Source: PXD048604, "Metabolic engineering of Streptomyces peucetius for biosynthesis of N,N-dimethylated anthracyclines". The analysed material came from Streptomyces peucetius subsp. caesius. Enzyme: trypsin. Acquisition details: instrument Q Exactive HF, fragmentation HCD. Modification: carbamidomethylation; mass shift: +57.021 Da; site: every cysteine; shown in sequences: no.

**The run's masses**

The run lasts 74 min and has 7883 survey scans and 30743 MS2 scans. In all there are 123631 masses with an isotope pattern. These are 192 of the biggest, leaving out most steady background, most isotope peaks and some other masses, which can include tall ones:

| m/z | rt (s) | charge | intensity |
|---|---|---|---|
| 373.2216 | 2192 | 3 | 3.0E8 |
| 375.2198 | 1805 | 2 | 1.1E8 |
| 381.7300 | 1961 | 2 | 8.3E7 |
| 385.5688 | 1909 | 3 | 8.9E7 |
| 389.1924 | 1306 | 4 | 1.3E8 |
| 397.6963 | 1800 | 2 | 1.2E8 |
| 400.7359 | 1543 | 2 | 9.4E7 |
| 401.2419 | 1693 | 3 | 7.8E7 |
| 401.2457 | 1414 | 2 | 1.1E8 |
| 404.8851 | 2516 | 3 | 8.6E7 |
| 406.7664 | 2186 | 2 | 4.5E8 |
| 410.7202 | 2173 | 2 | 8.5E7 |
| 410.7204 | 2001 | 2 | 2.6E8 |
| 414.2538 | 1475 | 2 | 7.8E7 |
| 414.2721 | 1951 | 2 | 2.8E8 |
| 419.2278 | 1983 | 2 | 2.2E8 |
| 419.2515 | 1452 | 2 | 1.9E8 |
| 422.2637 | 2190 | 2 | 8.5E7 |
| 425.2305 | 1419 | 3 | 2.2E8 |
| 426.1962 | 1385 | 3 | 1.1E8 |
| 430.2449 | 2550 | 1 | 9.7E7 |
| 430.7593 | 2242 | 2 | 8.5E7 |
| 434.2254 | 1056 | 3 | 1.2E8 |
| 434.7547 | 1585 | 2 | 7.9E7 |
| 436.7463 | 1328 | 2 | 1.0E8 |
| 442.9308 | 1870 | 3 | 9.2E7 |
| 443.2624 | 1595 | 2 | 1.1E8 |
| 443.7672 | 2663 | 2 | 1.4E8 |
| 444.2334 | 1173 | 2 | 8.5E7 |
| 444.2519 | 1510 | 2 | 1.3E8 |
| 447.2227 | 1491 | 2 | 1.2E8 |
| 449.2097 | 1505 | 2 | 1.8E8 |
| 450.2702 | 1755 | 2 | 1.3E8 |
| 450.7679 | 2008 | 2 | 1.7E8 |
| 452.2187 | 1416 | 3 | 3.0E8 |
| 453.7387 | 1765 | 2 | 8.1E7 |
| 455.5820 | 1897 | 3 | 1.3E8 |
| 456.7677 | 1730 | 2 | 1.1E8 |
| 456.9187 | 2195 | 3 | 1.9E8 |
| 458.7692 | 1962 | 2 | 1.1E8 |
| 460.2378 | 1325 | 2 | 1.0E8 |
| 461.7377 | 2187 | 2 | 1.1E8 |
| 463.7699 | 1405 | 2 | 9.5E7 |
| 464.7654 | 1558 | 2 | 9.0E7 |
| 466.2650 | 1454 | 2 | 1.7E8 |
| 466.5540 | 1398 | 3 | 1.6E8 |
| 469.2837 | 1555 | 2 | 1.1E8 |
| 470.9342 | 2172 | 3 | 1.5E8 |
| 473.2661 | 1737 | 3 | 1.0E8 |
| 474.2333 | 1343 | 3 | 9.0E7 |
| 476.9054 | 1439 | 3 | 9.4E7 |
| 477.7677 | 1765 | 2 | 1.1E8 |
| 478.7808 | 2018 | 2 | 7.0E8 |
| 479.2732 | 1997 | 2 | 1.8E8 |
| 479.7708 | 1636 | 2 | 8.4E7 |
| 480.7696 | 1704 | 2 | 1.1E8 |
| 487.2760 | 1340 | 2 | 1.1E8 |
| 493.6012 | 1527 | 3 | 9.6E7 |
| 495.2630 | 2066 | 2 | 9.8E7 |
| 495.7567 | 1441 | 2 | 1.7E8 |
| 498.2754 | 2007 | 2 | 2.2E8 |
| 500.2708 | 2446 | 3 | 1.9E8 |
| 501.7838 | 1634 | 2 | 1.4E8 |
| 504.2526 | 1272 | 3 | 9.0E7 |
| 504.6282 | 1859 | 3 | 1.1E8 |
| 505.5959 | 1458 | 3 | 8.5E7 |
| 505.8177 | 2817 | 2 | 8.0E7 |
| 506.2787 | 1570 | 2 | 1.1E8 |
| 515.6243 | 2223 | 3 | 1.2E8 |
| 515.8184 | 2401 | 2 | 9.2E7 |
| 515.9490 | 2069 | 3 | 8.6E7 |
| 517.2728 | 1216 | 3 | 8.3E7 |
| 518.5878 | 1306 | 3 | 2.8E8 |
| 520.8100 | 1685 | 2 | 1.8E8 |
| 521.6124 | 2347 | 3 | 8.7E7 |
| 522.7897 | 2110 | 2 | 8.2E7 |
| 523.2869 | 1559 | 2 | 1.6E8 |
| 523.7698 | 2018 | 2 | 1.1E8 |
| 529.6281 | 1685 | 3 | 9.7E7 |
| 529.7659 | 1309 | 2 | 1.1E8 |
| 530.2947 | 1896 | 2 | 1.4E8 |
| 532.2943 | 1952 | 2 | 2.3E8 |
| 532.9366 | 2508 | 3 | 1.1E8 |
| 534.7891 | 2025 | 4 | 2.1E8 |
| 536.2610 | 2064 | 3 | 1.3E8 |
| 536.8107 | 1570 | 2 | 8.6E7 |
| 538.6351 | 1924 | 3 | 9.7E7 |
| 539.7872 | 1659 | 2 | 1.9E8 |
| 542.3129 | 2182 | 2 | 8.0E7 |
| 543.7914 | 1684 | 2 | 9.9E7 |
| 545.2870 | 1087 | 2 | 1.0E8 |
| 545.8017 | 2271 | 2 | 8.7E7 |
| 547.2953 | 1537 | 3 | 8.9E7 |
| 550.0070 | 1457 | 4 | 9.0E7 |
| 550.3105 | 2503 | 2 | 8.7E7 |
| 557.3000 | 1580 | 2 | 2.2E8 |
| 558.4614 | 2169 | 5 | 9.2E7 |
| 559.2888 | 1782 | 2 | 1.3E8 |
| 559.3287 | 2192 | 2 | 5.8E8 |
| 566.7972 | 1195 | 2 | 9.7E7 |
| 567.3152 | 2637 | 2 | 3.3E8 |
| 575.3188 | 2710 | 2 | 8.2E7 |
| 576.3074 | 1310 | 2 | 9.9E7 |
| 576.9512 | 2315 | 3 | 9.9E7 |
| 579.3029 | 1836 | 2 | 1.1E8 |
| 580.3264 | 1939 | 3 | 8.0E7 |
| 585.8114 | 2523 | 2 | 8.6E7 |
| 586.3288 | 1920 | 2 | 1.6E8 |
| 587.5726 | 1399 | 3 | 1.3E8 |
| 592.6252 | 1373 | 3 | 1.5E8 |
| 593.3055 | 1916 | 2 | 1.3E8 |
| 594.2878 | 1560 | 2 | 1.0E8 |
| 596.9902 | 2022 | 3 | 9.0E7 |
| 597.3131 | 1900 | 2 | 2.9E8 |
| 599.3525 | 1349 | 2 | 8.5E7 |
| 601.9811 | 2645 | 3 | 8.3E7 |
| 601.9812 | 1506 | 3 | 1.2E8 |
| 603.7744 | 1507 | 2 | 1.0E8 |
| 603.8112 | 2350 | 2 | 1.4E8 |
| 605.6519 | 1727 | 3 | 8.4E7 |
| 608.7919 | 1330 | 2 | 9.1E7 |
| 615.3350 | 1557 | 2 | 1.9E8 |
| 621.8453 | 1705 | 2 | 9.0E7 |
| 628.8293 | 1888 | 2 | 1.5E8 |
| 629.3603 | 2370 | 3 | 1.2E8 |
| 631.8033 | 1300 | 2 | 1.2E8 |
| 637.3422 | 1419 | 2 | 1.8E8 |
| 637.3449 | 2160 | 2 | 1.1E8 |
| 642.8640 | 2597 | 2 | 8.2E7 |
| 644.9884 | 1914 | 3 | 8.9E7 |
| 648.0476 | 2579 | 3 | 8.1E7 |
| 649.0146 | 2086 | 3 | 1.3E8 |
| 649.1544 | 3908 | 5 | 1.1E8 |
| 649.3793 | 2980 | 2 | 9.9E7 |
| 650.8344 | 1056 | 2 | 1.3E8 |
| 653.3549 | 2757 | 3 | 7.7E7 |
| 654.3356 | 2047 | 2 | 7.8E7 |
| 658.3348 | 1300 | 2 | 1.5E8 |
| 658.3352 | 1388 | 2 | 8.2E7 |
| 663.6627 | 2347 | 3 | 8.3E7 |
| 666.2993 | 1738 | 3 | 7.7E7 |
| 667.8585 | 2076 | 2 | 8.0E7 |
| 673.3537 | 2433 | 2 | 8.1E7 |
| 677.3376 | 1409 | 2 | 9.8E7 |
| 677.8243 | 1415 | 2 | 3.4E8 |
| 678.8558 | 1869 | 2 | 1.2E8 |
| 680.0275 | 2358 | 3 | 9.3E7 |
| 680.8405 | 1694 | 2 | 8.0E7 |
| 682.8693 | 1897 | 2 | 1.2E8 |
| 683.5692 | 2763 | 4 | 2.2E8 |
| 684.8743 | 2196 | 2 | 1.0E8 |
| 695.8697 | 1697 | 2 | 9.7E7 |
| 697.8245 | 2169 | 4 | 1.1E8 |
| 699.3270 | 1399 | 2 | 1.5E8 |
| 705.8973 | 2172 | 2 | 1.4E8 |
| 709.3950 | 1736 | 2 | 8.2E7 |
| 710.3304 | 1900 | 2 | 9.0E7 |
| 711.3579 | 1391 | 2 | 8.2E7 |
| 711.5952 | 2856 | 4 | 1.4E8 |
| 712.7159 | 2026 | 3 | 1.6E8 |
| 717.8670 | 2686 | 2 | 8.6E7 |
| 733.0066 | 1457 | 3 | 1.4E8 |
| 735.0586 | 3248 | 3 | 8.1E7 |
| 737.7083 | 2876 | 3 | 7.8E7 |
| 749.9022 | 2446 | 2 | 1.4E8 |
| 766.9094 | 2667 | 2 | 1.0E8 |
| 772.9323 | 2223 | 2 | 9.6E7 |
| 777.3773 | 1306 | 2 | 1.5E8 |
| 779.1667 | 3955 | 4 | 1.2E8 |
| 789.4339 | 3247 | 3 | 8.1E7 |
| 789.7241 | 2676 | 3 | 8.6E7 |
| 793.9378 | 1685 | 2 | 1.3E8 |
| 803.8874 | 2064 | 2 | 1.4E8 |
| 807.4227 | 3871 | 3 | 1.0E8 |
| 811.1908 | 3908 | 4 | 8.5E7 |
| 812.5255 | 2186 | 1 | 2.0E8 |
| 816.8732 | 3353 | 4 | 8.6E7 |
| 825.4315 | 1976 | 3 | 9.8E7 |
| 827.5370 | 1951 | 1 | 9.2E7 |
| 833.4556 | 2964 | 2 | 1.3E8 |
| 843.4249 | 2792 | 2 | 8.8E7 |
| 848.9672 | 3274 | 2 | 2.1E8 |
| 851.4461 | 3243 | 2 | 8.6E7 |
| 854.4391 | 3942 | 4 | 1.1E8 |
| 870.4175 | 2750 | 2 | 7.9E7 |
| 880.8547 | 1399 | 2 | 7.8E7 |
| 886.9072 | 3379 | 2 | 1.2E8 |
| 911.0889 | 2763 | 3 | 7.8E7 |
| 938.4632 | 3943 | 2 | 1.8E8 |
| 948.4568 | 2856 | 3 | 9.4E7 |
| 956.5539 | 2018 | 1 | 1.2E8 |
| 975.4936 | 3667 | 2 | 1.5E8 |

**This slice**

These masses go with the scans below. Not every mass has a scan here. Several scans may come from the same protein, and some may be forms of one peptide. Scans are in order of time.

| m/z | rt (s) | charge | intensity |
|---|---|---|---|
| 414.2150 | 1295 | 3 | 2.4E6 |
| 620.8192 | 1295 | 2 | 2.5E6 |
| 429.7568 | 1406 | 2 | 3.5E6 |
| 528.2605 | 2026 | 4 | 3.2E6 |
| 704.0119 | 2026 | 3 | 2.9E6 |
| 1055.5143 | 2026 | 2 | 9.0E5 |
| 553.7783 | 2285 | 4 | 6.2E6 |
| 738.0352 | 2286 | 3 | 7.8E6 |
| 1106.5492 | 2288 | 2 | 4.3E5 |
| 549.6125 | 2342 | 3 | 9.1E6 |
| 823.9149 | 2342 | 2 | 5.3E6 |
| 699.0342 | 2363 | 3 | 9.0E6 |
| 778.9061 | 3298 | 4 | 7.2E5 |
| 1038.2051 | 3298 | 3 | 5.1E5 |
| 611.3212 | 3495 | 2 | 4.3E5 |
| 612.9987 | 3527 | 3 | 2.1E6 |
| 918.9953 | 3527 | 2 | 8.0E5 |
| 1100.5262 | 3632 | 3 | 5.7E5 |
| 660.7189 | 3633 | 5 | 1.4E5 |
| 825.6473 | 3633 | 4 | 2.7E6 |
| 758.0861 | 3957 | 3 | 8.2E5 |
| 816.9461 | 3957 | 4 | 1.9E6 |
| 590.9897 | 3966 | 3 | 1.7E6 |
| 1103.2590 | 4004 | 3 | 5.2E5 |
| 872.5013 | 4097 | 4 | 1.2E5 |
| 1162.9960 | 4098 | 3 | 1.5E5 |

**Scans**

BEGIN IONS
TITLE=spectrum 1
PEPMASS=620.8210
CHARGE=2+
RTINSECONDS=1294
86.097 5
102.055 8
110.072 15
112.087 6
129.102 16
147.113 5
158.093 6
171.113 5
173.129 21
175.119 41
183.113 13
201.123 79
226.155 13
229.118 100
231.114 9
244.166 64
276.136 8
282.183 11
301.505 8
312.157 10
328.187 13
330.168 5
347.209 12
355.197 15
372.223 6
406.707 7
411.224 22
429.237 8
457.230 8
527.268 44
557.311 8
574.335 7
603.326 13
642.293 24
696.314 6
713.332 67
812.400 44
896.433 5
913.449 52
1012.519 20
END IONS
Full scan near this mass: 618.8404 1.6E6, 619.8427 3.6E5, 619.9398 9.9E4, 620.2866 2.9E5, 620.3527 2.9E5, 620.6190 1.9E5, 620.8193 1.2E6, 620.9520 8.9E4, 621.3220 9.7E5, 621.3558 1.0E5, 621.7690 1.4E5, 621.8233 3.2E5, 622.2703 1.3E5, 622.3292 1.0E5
Top hit: VEVTVADSQHR
Certainty: 99%
What each peak is:
imm(E): 102.055
imm(H): 110.072
imm(R-NH3): 112.087
y1-NH3+: 158.093
int. VA: 171.113
y1+: 175.119
a2+: 201.123
b2+: 229.118
int. EVT-H2O: 312.157
b3+: 328.187
int. EVT: 330.168
y7++: 406.707
b4-H2O+: 411.224
b4+: 429.237
y8++: 457.230
y4+: 527.268
y5+: 642.293
y6-NH3+: 696.314
y6+: 713.332
y7+: 812.400
y8-NH3+: 896.433
y8+: 913.449
y9+: 1012.519

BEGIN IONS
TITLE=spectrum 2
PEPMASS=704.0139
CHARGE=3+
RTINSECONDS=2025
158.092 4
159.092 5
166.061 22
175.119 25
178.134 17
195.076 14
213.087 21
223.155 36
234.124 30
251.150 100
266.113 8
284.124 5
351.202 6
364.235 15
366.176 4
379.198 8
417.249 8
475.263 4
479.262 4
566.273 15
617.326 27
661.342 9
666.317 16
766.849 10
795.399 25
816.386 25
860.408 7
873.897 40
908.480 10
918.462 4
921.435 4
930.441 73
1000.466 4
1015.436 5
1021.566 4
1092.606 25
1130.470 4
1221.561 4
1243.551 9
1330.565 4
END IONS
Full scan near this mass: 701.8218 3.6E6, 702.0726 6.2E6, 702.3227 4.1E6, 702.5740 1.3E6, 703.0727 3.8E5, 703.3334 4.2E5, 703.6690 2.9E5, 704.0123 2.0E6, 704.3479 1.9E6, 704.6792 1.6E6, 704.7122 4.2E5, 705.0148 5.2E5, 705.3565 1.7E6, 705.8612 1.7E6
Top hit: LHIDVNATDRDQDAELER
Certainty: 99%
What each peak is:
y1-NH3+: 158.092
y1+: 175.119
a2+: 223.155
b2+: 251.150
b3+: 364.235
int. HID: 366.176
y3+: 417.249
b4+: 479.262
y9++: 566.273
y5+: 617.326
y17+++: 666.317
y13++: 766.849
y14++: 816.386
y7+: 860.408
y15++: 873.897
y16-H2O++: 921.435
y16++: 930.441

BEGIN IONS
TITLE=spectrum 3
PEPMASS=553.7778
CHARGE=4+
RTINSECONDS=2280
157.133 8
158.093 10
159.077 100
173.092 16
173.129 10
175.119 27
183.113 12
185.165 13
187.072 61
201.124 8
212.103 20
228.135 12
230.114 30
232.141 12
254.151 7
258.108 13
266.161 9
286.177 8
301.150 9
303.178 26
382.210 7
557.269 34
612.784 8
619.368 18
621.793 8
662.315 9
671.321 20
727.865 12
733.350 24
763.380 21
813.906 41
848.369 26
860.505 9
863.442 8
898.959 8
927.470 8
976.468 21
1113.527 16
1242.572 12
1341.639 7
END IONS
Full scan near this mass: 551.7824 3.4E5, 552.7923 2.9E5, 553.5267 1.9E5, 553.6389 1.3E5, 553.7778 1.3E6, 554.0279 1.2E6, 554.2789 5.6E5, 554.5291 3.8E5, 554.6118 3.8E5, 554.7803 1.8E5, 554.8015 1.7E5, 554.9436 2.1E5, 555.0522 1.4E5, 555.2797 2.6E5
Top hit: DAATGAVTAIVEHKDATEEQR
Certainty: 99%
What each peak is:
y1-NH3+: 158.093
a2+: 159.077
int. AT: 173.092
int. VT-CO: 173.129
y1+: 175.119
int. VT-H2O: 183.113
b2+: 187.072
int. VT: 201.124
int. GAV: 228.135
a3+: 230.114
b3+: 258.108
int. HK: 266.161
int. TAI: 286.177
int. AATG: 301.150
y2+: 303.178
y9++: 557.269
y10-H2O++: 612.784
y10++: 621.793
y5+: 662.315
y11++: 671.321
y12++: 727.865
y6+: 733.350
y13++: 763.380
y14++: 813.906
y7+: 848.369
y15++: 863.442
y16++: 898.959
y17++: 927.470
y8+: 976.468
y9+: 1113.527
y10+: 1242.572
y11+: 1341.639

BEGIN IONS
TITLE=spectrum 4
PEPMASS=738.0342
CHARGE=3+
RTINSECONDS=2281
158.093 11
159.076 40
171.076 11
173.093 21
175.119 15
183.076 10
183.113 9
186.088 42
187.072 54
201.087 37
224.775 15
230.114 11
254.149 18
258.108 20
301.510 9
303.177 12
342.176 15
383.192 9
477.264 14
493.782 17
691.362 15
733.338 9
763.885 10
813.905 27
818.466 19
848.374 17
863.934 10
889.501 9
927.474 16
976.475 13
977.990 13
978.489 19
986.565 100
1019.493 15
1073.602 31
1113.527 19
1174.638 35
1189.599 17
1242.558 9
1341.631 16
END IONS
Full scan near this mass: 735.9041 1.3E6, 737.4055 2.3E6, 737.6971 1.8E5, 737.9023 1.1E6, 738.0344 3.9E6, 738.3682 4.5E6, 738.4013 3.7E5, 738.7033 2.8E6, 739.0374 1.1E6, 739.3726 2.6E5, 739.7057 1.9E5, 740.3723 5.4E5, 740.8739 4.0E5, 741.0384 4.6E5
Same neutral mass as scan 3, at another charge and at about the same time. The peaks in common include that scan's y6+, y7+, y8+, y9+, y10+, y11+, y14++ and y17++.
Top hit: DAATGAVTAIVEHKDATEEQR
Certainty: 99%
What each peak is:
y1-NH3+: 158.093
a2+: 159.076
y1+: 175.119
b2+: 187.072
a3+: 230.114
b3+: 258.108
y2+: 303.177
y6+: 733.338
y14++: 813.905
y7+: 848.374
y17++: 927.474
y8+: 976.475
y18++: 977.990
y18++ isotope: 978.489
b20++: 1019.493
y9+: 1113.527
y10+: 1242.558
y11+: 1341.631

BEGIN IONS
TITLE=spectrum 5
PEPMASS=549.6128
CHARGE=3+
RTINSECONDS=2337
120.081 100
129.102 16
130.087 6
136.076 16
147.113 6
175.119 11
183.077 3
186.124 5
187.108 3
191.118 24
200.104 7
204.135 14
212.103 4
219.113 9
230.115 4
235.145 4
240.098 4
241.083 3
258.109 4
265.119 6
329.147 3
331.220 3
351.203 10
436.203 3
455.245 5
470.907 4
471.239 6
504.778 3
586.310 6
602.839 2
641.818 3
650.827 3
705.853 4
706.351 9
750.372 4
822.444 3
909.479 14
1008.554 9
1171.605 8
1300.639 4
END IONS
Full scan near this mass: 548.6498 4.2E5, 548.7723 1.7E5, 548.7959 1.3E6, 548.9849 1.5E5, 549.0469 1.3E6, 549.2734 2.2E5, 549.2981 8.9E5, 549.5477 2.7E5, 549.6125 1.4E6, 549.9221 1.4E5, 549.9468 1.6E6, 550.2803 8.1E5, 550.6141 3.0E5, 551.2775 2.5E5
Top hit: FAQEYVSDRTVFGK
Certainty: 99%
What each peak is:
imm(F): 120.081
y1-H2O+: 129.102
y1-NH3+: 130.087
imm(Y): 136.076
y1+: 147.113
y2-H2O+: 186.124
y2-NH3+: 187.108
a2+: 191.118
int. AQ: 200.104
y2+: 204.135
b2+: 219.113
int. QE-CO: 230.115
int. QE-H2O: 240.098
int. QE: 258.109
int. AQE: 329.147
y3+: 351.203
y8++: 455.245
y9++: 504.778
y10++: 586.310
y11-H2O++: 641.818
y11++: 650.827
y12-H2O++: 705.853
y12-NH3++: 706.351
y13++: 750.372
y7+: 822.444
y8+: 909.479
y9+: 1008.554
y10+: 1171.605
y11+: 1300.639

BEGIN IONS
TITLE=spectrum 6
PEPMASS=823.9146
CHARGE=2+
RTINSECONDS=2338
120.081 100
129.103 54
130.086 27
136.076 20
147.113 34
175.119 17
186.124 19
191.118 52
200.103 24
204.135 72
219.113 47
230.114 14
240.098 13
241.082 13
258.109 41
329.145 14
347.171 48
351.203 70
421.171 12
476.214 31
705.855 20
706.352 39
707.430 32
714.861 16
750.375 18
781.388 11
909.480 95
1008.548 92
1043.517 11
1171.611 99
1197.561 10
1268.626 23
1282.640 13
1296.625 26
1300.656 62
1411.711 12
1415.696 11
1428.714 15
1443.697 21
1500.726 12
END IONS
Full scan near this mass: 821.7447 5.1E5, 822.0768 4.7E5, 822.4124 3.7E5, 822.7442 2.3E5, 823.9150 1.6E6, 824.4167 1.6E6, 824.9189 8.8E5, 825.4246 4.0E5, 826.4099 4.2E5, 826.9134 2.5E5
Same neutral mass as scan 5, at another charge and at about the same time. Shared peaks include that scan's y1+, y2+, y3+, y8+, y9+, y10+, y11+ and y13++.
Top hit: FAQEYVSDRTVFGK
Certainty: 99%
What each peak is:
imm(F): 120.081
y1-H2O+: 129.103
y1-NH3+: 130.086
imm(Y): 136.076
y1+: 147.113
y2-H2O+: 186.124
a2+: 191.118
int. AQ: 200.103
y2+: 204.135
b2+: 219.113
int. QE-CO: 230.114
int. QE-H2O: 240.098
int. QE: 258.109
int. AQE: 329.145
b3+: 347.171
y3+: 351.203
int. QEY: 421.171
b4+: 476.214
y12-H2O++: 705.855
y12-NH3++: 706.352
y12++: 714.861
y13++: 750.375
y8+: 909.480
y9+: 1008.548
y10+: 1171.611
b10+: 1197.561
a11+: 1268.626
y11-H2O+: 1282.640
b11+: 1296.625
y11+: 1300.656
a12+: 1415.696
y12+: 1428.714
b12+: 1443.697
b13+: 1500.726

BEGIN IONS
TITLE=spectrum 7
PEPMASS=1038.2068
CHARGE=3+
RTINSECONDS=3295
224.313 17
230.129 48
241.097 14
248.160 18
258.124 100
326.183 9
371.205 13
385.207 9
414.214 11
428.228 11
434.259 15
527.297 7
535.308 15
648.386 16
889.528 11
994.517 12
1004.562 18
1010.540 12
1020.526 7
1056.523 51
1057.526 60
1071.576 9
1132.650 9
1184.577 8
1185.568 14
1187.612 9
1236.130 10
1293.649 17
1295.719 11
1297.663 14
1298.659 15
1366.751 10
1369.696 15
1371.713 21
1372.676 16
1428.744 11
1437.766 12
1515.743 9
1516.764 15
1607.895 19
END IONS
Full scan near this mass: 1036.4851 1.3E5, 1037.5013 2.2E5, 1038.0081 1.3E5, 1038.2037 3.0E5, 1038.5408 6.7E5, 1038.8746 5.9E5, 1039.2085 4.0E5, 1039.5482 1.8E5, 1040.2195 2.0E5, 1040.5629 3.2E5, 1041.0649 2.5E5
Top hit: WAIGVDSDQYNQKGLAAYKDQILTSVTK
Certainty: 99%
What each peak is:
a2+: 230.129
y2+: 248.160
b2+: 258.124
b3+: 371.205
int. IGVD: 385.207
b4+: 428.228
y4+: 434.259
b5+: 527.297
y5+: 535.308
y6+: 648.386
y8+: 889.528
y9+: 1004.562
y10+: 1132.650
y22++: 1236.130
y23++: 1293.649
y11+: 1295.719
y12+: 1366.751
y25++: 1371.713
y15+: 1607.895

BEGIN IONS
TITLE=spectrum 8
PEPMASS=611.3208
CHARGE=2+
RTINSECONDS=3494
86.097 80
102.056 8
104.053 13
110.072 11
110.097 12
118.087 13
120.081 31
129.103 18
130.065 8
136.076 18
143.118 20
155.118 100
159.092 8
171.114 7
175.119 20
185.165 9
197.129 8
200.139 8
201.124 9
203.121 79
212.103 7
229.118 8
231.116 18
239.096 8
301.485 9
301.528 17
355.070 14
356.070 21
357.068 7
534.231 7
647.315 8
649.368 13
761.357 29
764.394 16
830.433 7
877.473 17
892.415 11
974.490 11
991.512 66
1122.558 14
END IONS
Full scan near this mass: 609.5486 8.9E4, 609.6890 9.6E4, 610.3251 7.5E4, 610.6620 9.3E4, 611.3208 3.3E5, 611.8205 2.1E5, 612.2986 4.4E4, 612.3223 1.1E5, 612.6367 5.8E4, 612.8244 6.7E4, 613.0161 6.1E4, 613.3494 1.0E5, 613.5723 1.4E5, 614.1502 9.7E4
Top hit: VMNLDRFDLV
Certainty: 99%
What each peak is:
imm(L/I): 86.097
imm(M): 104.053
y1+: 118.087
imm(F): 120.081
int. LD-CO: 201.124
a2+: 203.121
int. LD: 229.118
b2+: 231.116
int. DRFD: 534.231
y5+: 649.368
y6+: 764.394
y7+: 877.473
y8-NH3+: 974.490
y8+: 991.512
y9+: 1122.558

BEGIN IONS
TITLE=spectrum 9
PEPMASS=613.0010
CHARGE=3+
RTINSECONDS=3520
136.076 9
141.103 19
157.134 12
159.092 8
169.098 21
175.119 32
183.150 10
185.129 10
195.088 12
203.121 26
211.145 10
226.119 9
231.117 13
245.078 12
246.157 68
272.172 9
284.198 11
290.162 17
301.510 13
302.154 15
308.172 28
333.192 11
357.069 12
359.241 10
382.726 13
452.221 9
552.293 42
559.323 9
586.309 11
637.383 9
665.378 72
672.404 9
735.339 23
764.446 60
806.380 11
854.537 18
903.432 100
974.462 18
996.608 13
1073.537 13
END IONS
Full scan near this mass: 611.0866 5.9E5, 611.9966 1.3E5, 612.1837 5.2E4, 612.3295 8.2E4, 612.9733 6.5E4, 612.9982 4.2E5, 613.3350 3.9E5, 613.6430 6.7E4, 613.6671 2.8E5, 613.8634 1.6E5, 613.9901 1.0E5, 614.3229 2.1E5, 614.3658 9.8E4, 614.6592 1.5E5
Top hit: HGIPFIVVAPASTWDAR
Certainty: 99%
What each peak is:
int. AP-CO: 141.103
imm(W): 159.092
int. AP: 169.098
y1+: 175.119
int. IP-CO: 183.150
b2+: 195.088
int. IP: 211.145
y2+: 246.157
b3-H2O+: 290.162
b3+: 308.172
b6++: 333.192
b7++: 382.726
y8++: 452.221
b5+: 552.293
a6+: 637.383
b6+: 665.378
y6+: 735.339
b7+: 764.446
y7+: 806.380
y8+: 903.432
y9+: 974.462
y10+: 1073.537

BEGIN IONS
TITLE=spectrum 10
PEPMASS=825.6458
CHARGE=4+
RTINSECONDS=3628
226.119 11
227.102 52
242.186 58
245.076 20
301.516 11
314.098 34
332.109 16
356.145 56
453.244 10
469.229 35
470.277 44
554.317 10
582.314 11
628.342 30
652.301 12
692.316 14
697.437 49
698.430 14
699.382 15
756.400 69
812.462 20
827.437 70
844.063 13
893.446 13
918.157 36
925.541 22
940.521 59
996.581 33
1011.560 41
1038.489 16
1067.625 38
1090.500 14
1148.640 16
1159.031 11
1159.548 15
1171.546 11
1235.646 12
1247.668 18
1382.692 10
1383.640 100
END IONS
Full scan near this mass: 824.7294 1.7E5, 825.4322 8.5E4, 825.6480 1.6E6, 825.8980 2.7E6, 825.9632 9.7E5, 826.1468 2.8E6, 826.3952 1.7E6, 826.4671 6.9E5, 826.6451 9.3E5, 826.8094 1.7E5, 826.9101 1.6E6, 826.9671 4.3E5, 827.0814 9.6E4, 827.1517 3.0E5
Top hit: TSPEELIAAAHSSCFNMAFSHALAGAGTPPTR
Certainty: 90%
What each peak is:
int. PEE: 356.145
y4-NH3+: 453.244
int. PEEL: 469.229
y4+: 470.277
int. PEELI: 582.314
y6+: 628.342
y7+: 699.382
y8+: 756.400
y9+: 827.437
y25+++: 844.063
y10+: 940.521
y11+: 1011.560
y21++: 1090.500
y22++: 1159.031
y13+: 1235.646

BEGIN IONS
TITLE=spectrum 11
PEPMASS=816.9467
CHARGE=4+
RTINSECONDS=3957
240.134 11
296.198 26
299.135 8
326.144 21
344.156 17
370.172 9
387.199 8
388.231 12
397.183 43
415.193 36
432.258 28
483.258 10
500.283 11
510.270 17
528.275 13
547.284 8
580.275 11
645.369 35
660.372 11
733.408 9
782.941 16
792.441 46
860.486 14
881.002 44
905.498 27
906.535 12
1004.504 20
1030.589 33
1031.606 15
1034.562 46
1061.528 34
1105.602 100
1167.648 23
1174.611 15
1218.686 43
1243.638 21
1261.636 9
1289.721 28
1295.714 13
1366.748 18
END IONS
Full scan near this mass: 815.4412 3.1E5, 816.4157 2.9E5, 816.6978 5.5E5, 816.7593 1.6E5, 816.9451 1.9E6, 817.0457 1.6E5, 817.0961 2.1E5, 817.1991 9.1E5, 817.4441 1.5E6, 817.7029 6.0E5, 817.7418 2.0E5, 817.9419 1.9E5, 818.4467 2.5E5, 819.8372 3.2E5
Top hit: LVDDHPEVVGISLEPVVVAQHGLTVLDASVR via the M+1 peak
Certainty: 99%
What each peak is:
int. PVV: 296.198
y4+: 432.258
y5+: 547.284
b5+: 580.275
y6+: 660.372
y14++: 733.408
y15++: 782.941
y8+: 860.486
y17++: 881.002
b9+: 1004.504
y10+: 1030.589
b10+: 1061.528
y11+: 1167.648
b11+: 1174.611
b12-H2O+: 1243.638
b12+: 1261.636
y12+: 1295.714
y13+: 1366.748

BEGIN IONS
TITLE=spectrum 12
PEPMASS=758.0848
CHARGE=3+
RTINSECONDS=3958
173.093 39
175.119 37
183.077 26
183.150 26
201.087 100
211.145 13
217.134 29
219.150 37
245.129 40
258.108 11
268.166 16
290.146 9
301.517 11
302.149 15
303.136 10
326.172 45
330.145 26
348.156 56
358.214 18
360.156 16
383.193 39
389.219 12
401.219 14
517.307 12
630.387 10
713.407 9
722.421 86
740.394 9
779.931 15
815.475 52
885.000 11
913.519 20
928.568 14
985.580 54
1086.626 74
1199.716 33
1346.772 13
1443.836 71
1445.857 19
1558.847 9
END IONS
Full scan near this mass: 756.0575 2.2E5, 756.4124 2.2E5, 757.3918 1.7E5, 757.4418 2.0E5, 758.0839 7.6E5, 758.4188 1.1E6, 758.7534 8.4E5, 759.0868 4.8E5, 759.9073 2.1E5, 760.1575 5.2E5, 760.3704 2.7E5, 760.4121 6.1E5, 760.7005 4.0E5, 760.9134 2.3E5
Top hit: EAFVGPLDPFLTGIGQLKVDR
Certainty: 99%
What each peak is:
a2+: 173.093
y1+: 175.119
b2-H2O+: 183.077
int. PL-CO: 183.150
b2+: 201.087
int. PL: 211.145
int. PF-CO: 217.134
int. PF: 245.129
int. GPL: 268.166
y2+: 290.146
int. PLD: 326.172
b3-H2O+: 330.145
b3+: 348.156
int. PFL: 358.214
int. DPF: 360.156
int. GPLD: 383.193
y3+: 389.219
int. FVGP: 401.219
y4+: 517.307
y5+: 630.387
y13-H2O++: 713.407
y13++: 722.421
y14++: 779.931
y7+: 815.475
y16++: 885.000
y17++: 913.519
y8+: 928.568
y9+: 985.580
y10+: 1086.626
y11+: 1199.716
y12+: 1346.772
y13+: 1443.836
y14+: 1558.847

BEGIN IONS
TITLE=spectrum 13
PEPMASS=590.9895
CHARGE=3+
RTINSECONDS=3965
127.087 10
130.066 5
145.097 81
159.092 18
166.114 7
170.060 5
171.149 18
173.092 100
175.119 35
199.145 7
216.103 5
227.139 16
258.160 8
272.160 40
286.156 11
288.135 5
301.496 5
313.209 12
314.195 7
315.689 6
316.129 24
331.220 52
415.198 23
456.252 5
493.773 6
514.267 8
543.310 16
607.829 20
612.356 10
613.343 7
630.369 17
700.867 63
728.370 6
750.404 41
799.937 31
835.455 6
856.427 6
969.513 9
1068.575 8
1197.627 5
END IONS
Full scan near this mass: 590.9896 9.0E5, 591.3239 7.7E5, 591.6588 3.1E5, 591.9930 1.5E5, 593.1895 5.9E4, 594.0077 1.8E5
Top hit: TAVVWEVLQDALDRR
Certainty: 99%
What each peak is:
a2+: 145.097
imm(W): 159.092
y2++: 166.114
int. VV-CO: 171.149
b2+: 173.092
y1+: 175.119
int. VV: 199.145
int. VW-CO: 258.160
b3+: 272.160
int. VW: 286.156
int. WE-CO: 288.135
y2-H2O+: 313.209
y2-NH3+: 314.195
y5++: 315.689
int. WE: 316.129
y2+: 331.220
int. VWE: 415.198
y8++: 493.773
int. VVWE: 514.267
y9++: 543.310
y10++: 607.829
y5-H2O+: 612.356
y5-NH3+: 613.343
y5+: 630.369
y11++: 700.867
y6-NH3+: 728.370
y12++: 750.404
y13++: 799.937
y14++: 835.455
y7-NH3+: 856.427
y8-NH3+: 969.513
y9-NH3+: 1068.575
y10-NH3+: 1197.627

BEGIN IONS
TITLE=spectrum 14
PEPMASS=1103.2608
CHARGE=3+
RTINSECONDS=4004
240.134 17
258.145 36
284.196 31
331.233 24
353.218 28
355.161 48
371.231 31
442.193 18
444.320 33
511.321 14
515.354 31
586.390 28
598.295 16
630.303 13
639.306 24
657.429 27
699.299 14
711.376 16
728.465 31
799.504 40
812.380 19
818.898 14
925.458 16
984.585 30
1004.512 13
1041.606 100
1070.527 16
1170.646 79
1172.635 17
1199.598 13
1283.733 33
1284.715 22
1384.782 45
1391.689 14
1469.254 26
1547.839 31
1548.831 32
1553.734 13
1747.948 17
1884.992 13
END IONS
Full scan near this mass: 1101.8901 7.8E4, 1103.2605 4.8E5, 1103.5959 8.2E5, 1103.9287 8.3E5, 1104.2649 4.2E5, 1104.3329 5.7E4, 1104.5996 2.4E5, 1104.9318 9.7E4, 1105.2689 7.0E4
Top hit: LGLSPQESQELIQHSLYTLEGGQAAAAALIAK
Certainty: 99%
What each peak is:
int. GLS-H2O: 240.134
int. GLS: 258.145
b3+: 284.196
y3+: 331.233
b4-H2O+: 353.218
int. PQE: 355.161
b4+: 371.231
int. SPQE: 442.193
y4+: 444.320
y5+: 515.354
y6+: 586.390
y7+: 657.429
y8+: 728.465
y9+: 799.504
y11+: 984.585
b18-NH3++: 1004.512
y12+: 1041.606
y13+: 1170.646
y14+: 1283.733
y15+: 1384.782
y28++: 1469.254
y16+: 1547.839
y16+ isotope: 1548.831
y18+: 1747.948
y19+: 1884.992

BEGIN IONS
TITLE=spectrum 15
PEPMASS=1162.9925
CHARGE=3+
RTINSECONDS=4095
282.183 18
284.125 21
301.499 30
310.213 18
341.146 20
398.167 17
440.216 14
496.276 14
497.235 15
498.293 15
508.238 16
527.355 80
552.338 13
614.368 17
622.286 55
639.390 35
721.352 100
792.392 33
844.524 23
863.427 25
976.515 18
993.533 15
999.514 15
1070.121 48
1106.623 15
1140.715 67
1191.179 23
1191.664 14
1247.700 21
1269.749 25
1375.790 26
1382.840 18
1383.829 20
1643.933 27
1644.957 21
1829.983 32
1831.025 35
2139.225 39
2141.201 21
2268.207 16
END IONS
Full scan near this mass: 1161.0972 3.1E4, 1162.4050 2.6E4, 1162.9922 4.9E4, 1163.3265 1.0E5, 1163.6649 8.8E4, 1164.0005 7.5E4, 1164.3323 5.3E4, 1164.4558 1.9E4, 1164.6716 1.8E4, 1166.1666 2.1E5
Top hit: QIGPENVAAIIIEPVLGEGGFIEPAKGFLPAIVK
Certainty: 90%
What each peak is:
int. LPA: 282.183
int. GPE: 284.125
int. PVL: 310.213
int. PEN: 341.146
int. GPEN: 398.167
int. PENV: 440.216
int. PVLGE: 496.276
b5-NH3+: 508.238
y5+: 527.355
int. PAKGFL: 614.368
b6-NH3+: 622.286
b7-NH3+: 721.352
b8-NH3+: 792.392
y8+: 844.524
b9-NH3+: 863.427
b10-NH3+: 976.515
b10+: 993.533
y21++: 1070.121
b11+: 1106.623
y11+: 1140.715
y23++: 1191.179
y24++: 1247.700
y12+: 1269.749
y13+: 1382.840
y16+: 1643.933
y18+: 1829.983
y21+: 2139.225

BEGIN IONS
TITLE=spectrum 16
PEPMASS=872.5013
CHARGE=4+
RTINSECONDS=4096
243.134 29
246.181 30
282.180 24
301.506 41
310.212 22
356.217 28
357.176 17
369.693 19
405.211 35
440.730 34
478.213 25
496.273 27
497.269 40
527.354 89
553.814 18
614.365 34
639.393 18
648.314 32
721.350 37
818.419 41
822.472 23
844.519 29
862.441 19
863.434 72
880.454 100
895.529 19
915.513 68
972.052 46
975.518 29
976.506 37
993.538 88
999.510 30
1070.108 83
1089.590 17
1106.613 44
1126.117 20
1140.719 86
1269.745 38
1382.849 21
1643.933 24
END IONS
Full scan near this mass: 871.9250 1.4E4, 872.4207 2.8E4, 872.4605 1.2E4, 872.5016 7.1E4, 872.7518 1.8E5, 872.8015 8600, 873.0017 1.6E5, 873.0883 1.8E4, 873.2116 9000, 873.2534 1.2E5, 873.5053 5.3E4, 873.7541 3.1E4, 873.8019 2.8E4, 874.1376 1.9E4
The same neutral mass as scan 15, in a different charge state and at about the same time. Recurring here: scan 15's b11+, y5+, y8+, y11+, y12+, y13+, y16+ and y21++.
Top hit: QIGPENVAAIIIEPVLGEGGFIEPAKGFLPAIVK
Certainty: 90%
What each peak is:
int. IE: 243.134
y2+: 246.181
int. LPA: 282.180
int. PVL: 310.212
int. IIE: 356.217
int. LGEG: 357.176
int. PVLGE: 496.273
y5+: 527.354
int. PAKGFL: 614.365
b7-NH3+: 721.350
y16++: 822.472
y8+: 844.519
b9-H2O+: 862.441
b9-NH3+: 863.434
b9+: 880.454
y18++: 915.513
y19++: 972.052
b10-H2O+: 975.518
b10-NH3+: 976.506
b10+: 993.538
y21++: 1070.108
b11-NH3+: 1089.590
b11+: 1106.613
y22-NH3++: 1126.117
y11+: 1140.719
y12+: 1269.745
y13+: 1382.849
y16+: 1643.933

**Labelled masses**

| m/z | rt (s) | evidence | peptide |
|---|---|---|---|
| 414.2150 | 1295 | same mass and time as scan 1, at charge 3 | VEVTVADSQHR |
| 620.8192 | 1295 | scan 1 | VEVTVADSQHR |
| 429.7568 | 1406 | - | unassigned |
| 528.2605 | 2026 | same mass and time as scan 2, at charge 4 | LHIDVNATDRDQDAELER |
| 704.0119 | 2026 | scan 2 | LHIDVNATDRDQDAELER |
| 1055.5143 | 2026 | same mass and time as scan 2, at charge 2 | LHIDVNATDRDQDAELER |
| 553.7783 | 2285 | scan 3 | DAATGAVTAIVEHKDATEEQR |
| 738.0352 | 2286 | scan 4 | DAATGAVTAIVEHKDATEEQR |
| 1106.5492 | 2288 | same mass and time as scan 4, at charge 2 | DAATGAVTAIVEHKDATEEQR |
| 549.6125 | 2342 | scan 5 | FAQEYVSDRTVFGK |
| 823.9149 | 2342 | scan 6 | FAQEYVSDRTVFGK |
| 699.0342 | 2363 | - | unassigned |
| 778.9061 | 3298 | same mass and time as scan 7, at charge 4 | WAIGVDSDQYNQKGLAAYKDQILTSVTK |
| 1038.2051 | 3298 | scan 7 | WAIGVDSDQYNQKGLAAYKDQILTSVTK |
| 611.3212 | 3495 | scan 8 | VMNLDRFDLV |
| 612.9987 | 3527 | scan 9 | HGIPFIVVAPASTWDAR |
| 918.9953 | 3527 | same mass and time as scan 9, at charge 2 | HGIPFIVVAPASTWDAR |
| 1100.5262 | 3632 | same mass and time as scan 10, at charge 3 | TSPEELIAAAHSSCFNMAFSHALAGAGTPPTR |
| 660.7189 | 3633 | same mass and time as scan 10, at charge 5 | TSPEELIAAAHSSCFNMAFSHALAGAGTPPTR |
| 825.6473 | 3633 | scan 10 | TSPEELIAAAHSSCFNMAFSHALAGAGTPPTR |
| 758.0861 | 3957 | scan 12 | EAFVGPLDPFLTGIGQLKVDR |
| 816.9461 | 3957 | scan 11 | LVDDHPEVVGISLEPVVVAQHGLTVLDASVR via the M+1 peak |
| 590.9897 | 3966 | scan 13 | TAVVWEVLQDALDRR |
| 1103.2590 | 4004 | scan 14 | LGLSPQESQELIQHSLYTLEGGQAAAAALIAK |
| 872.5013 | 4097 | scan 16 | QIGPENVAAIIIEPVLGEGGFIEPAKGFLPAIVK |
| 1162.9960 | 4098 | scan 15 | QIGPENVAAIIIEPVLGEGGFIEPAKGFLPAIVK |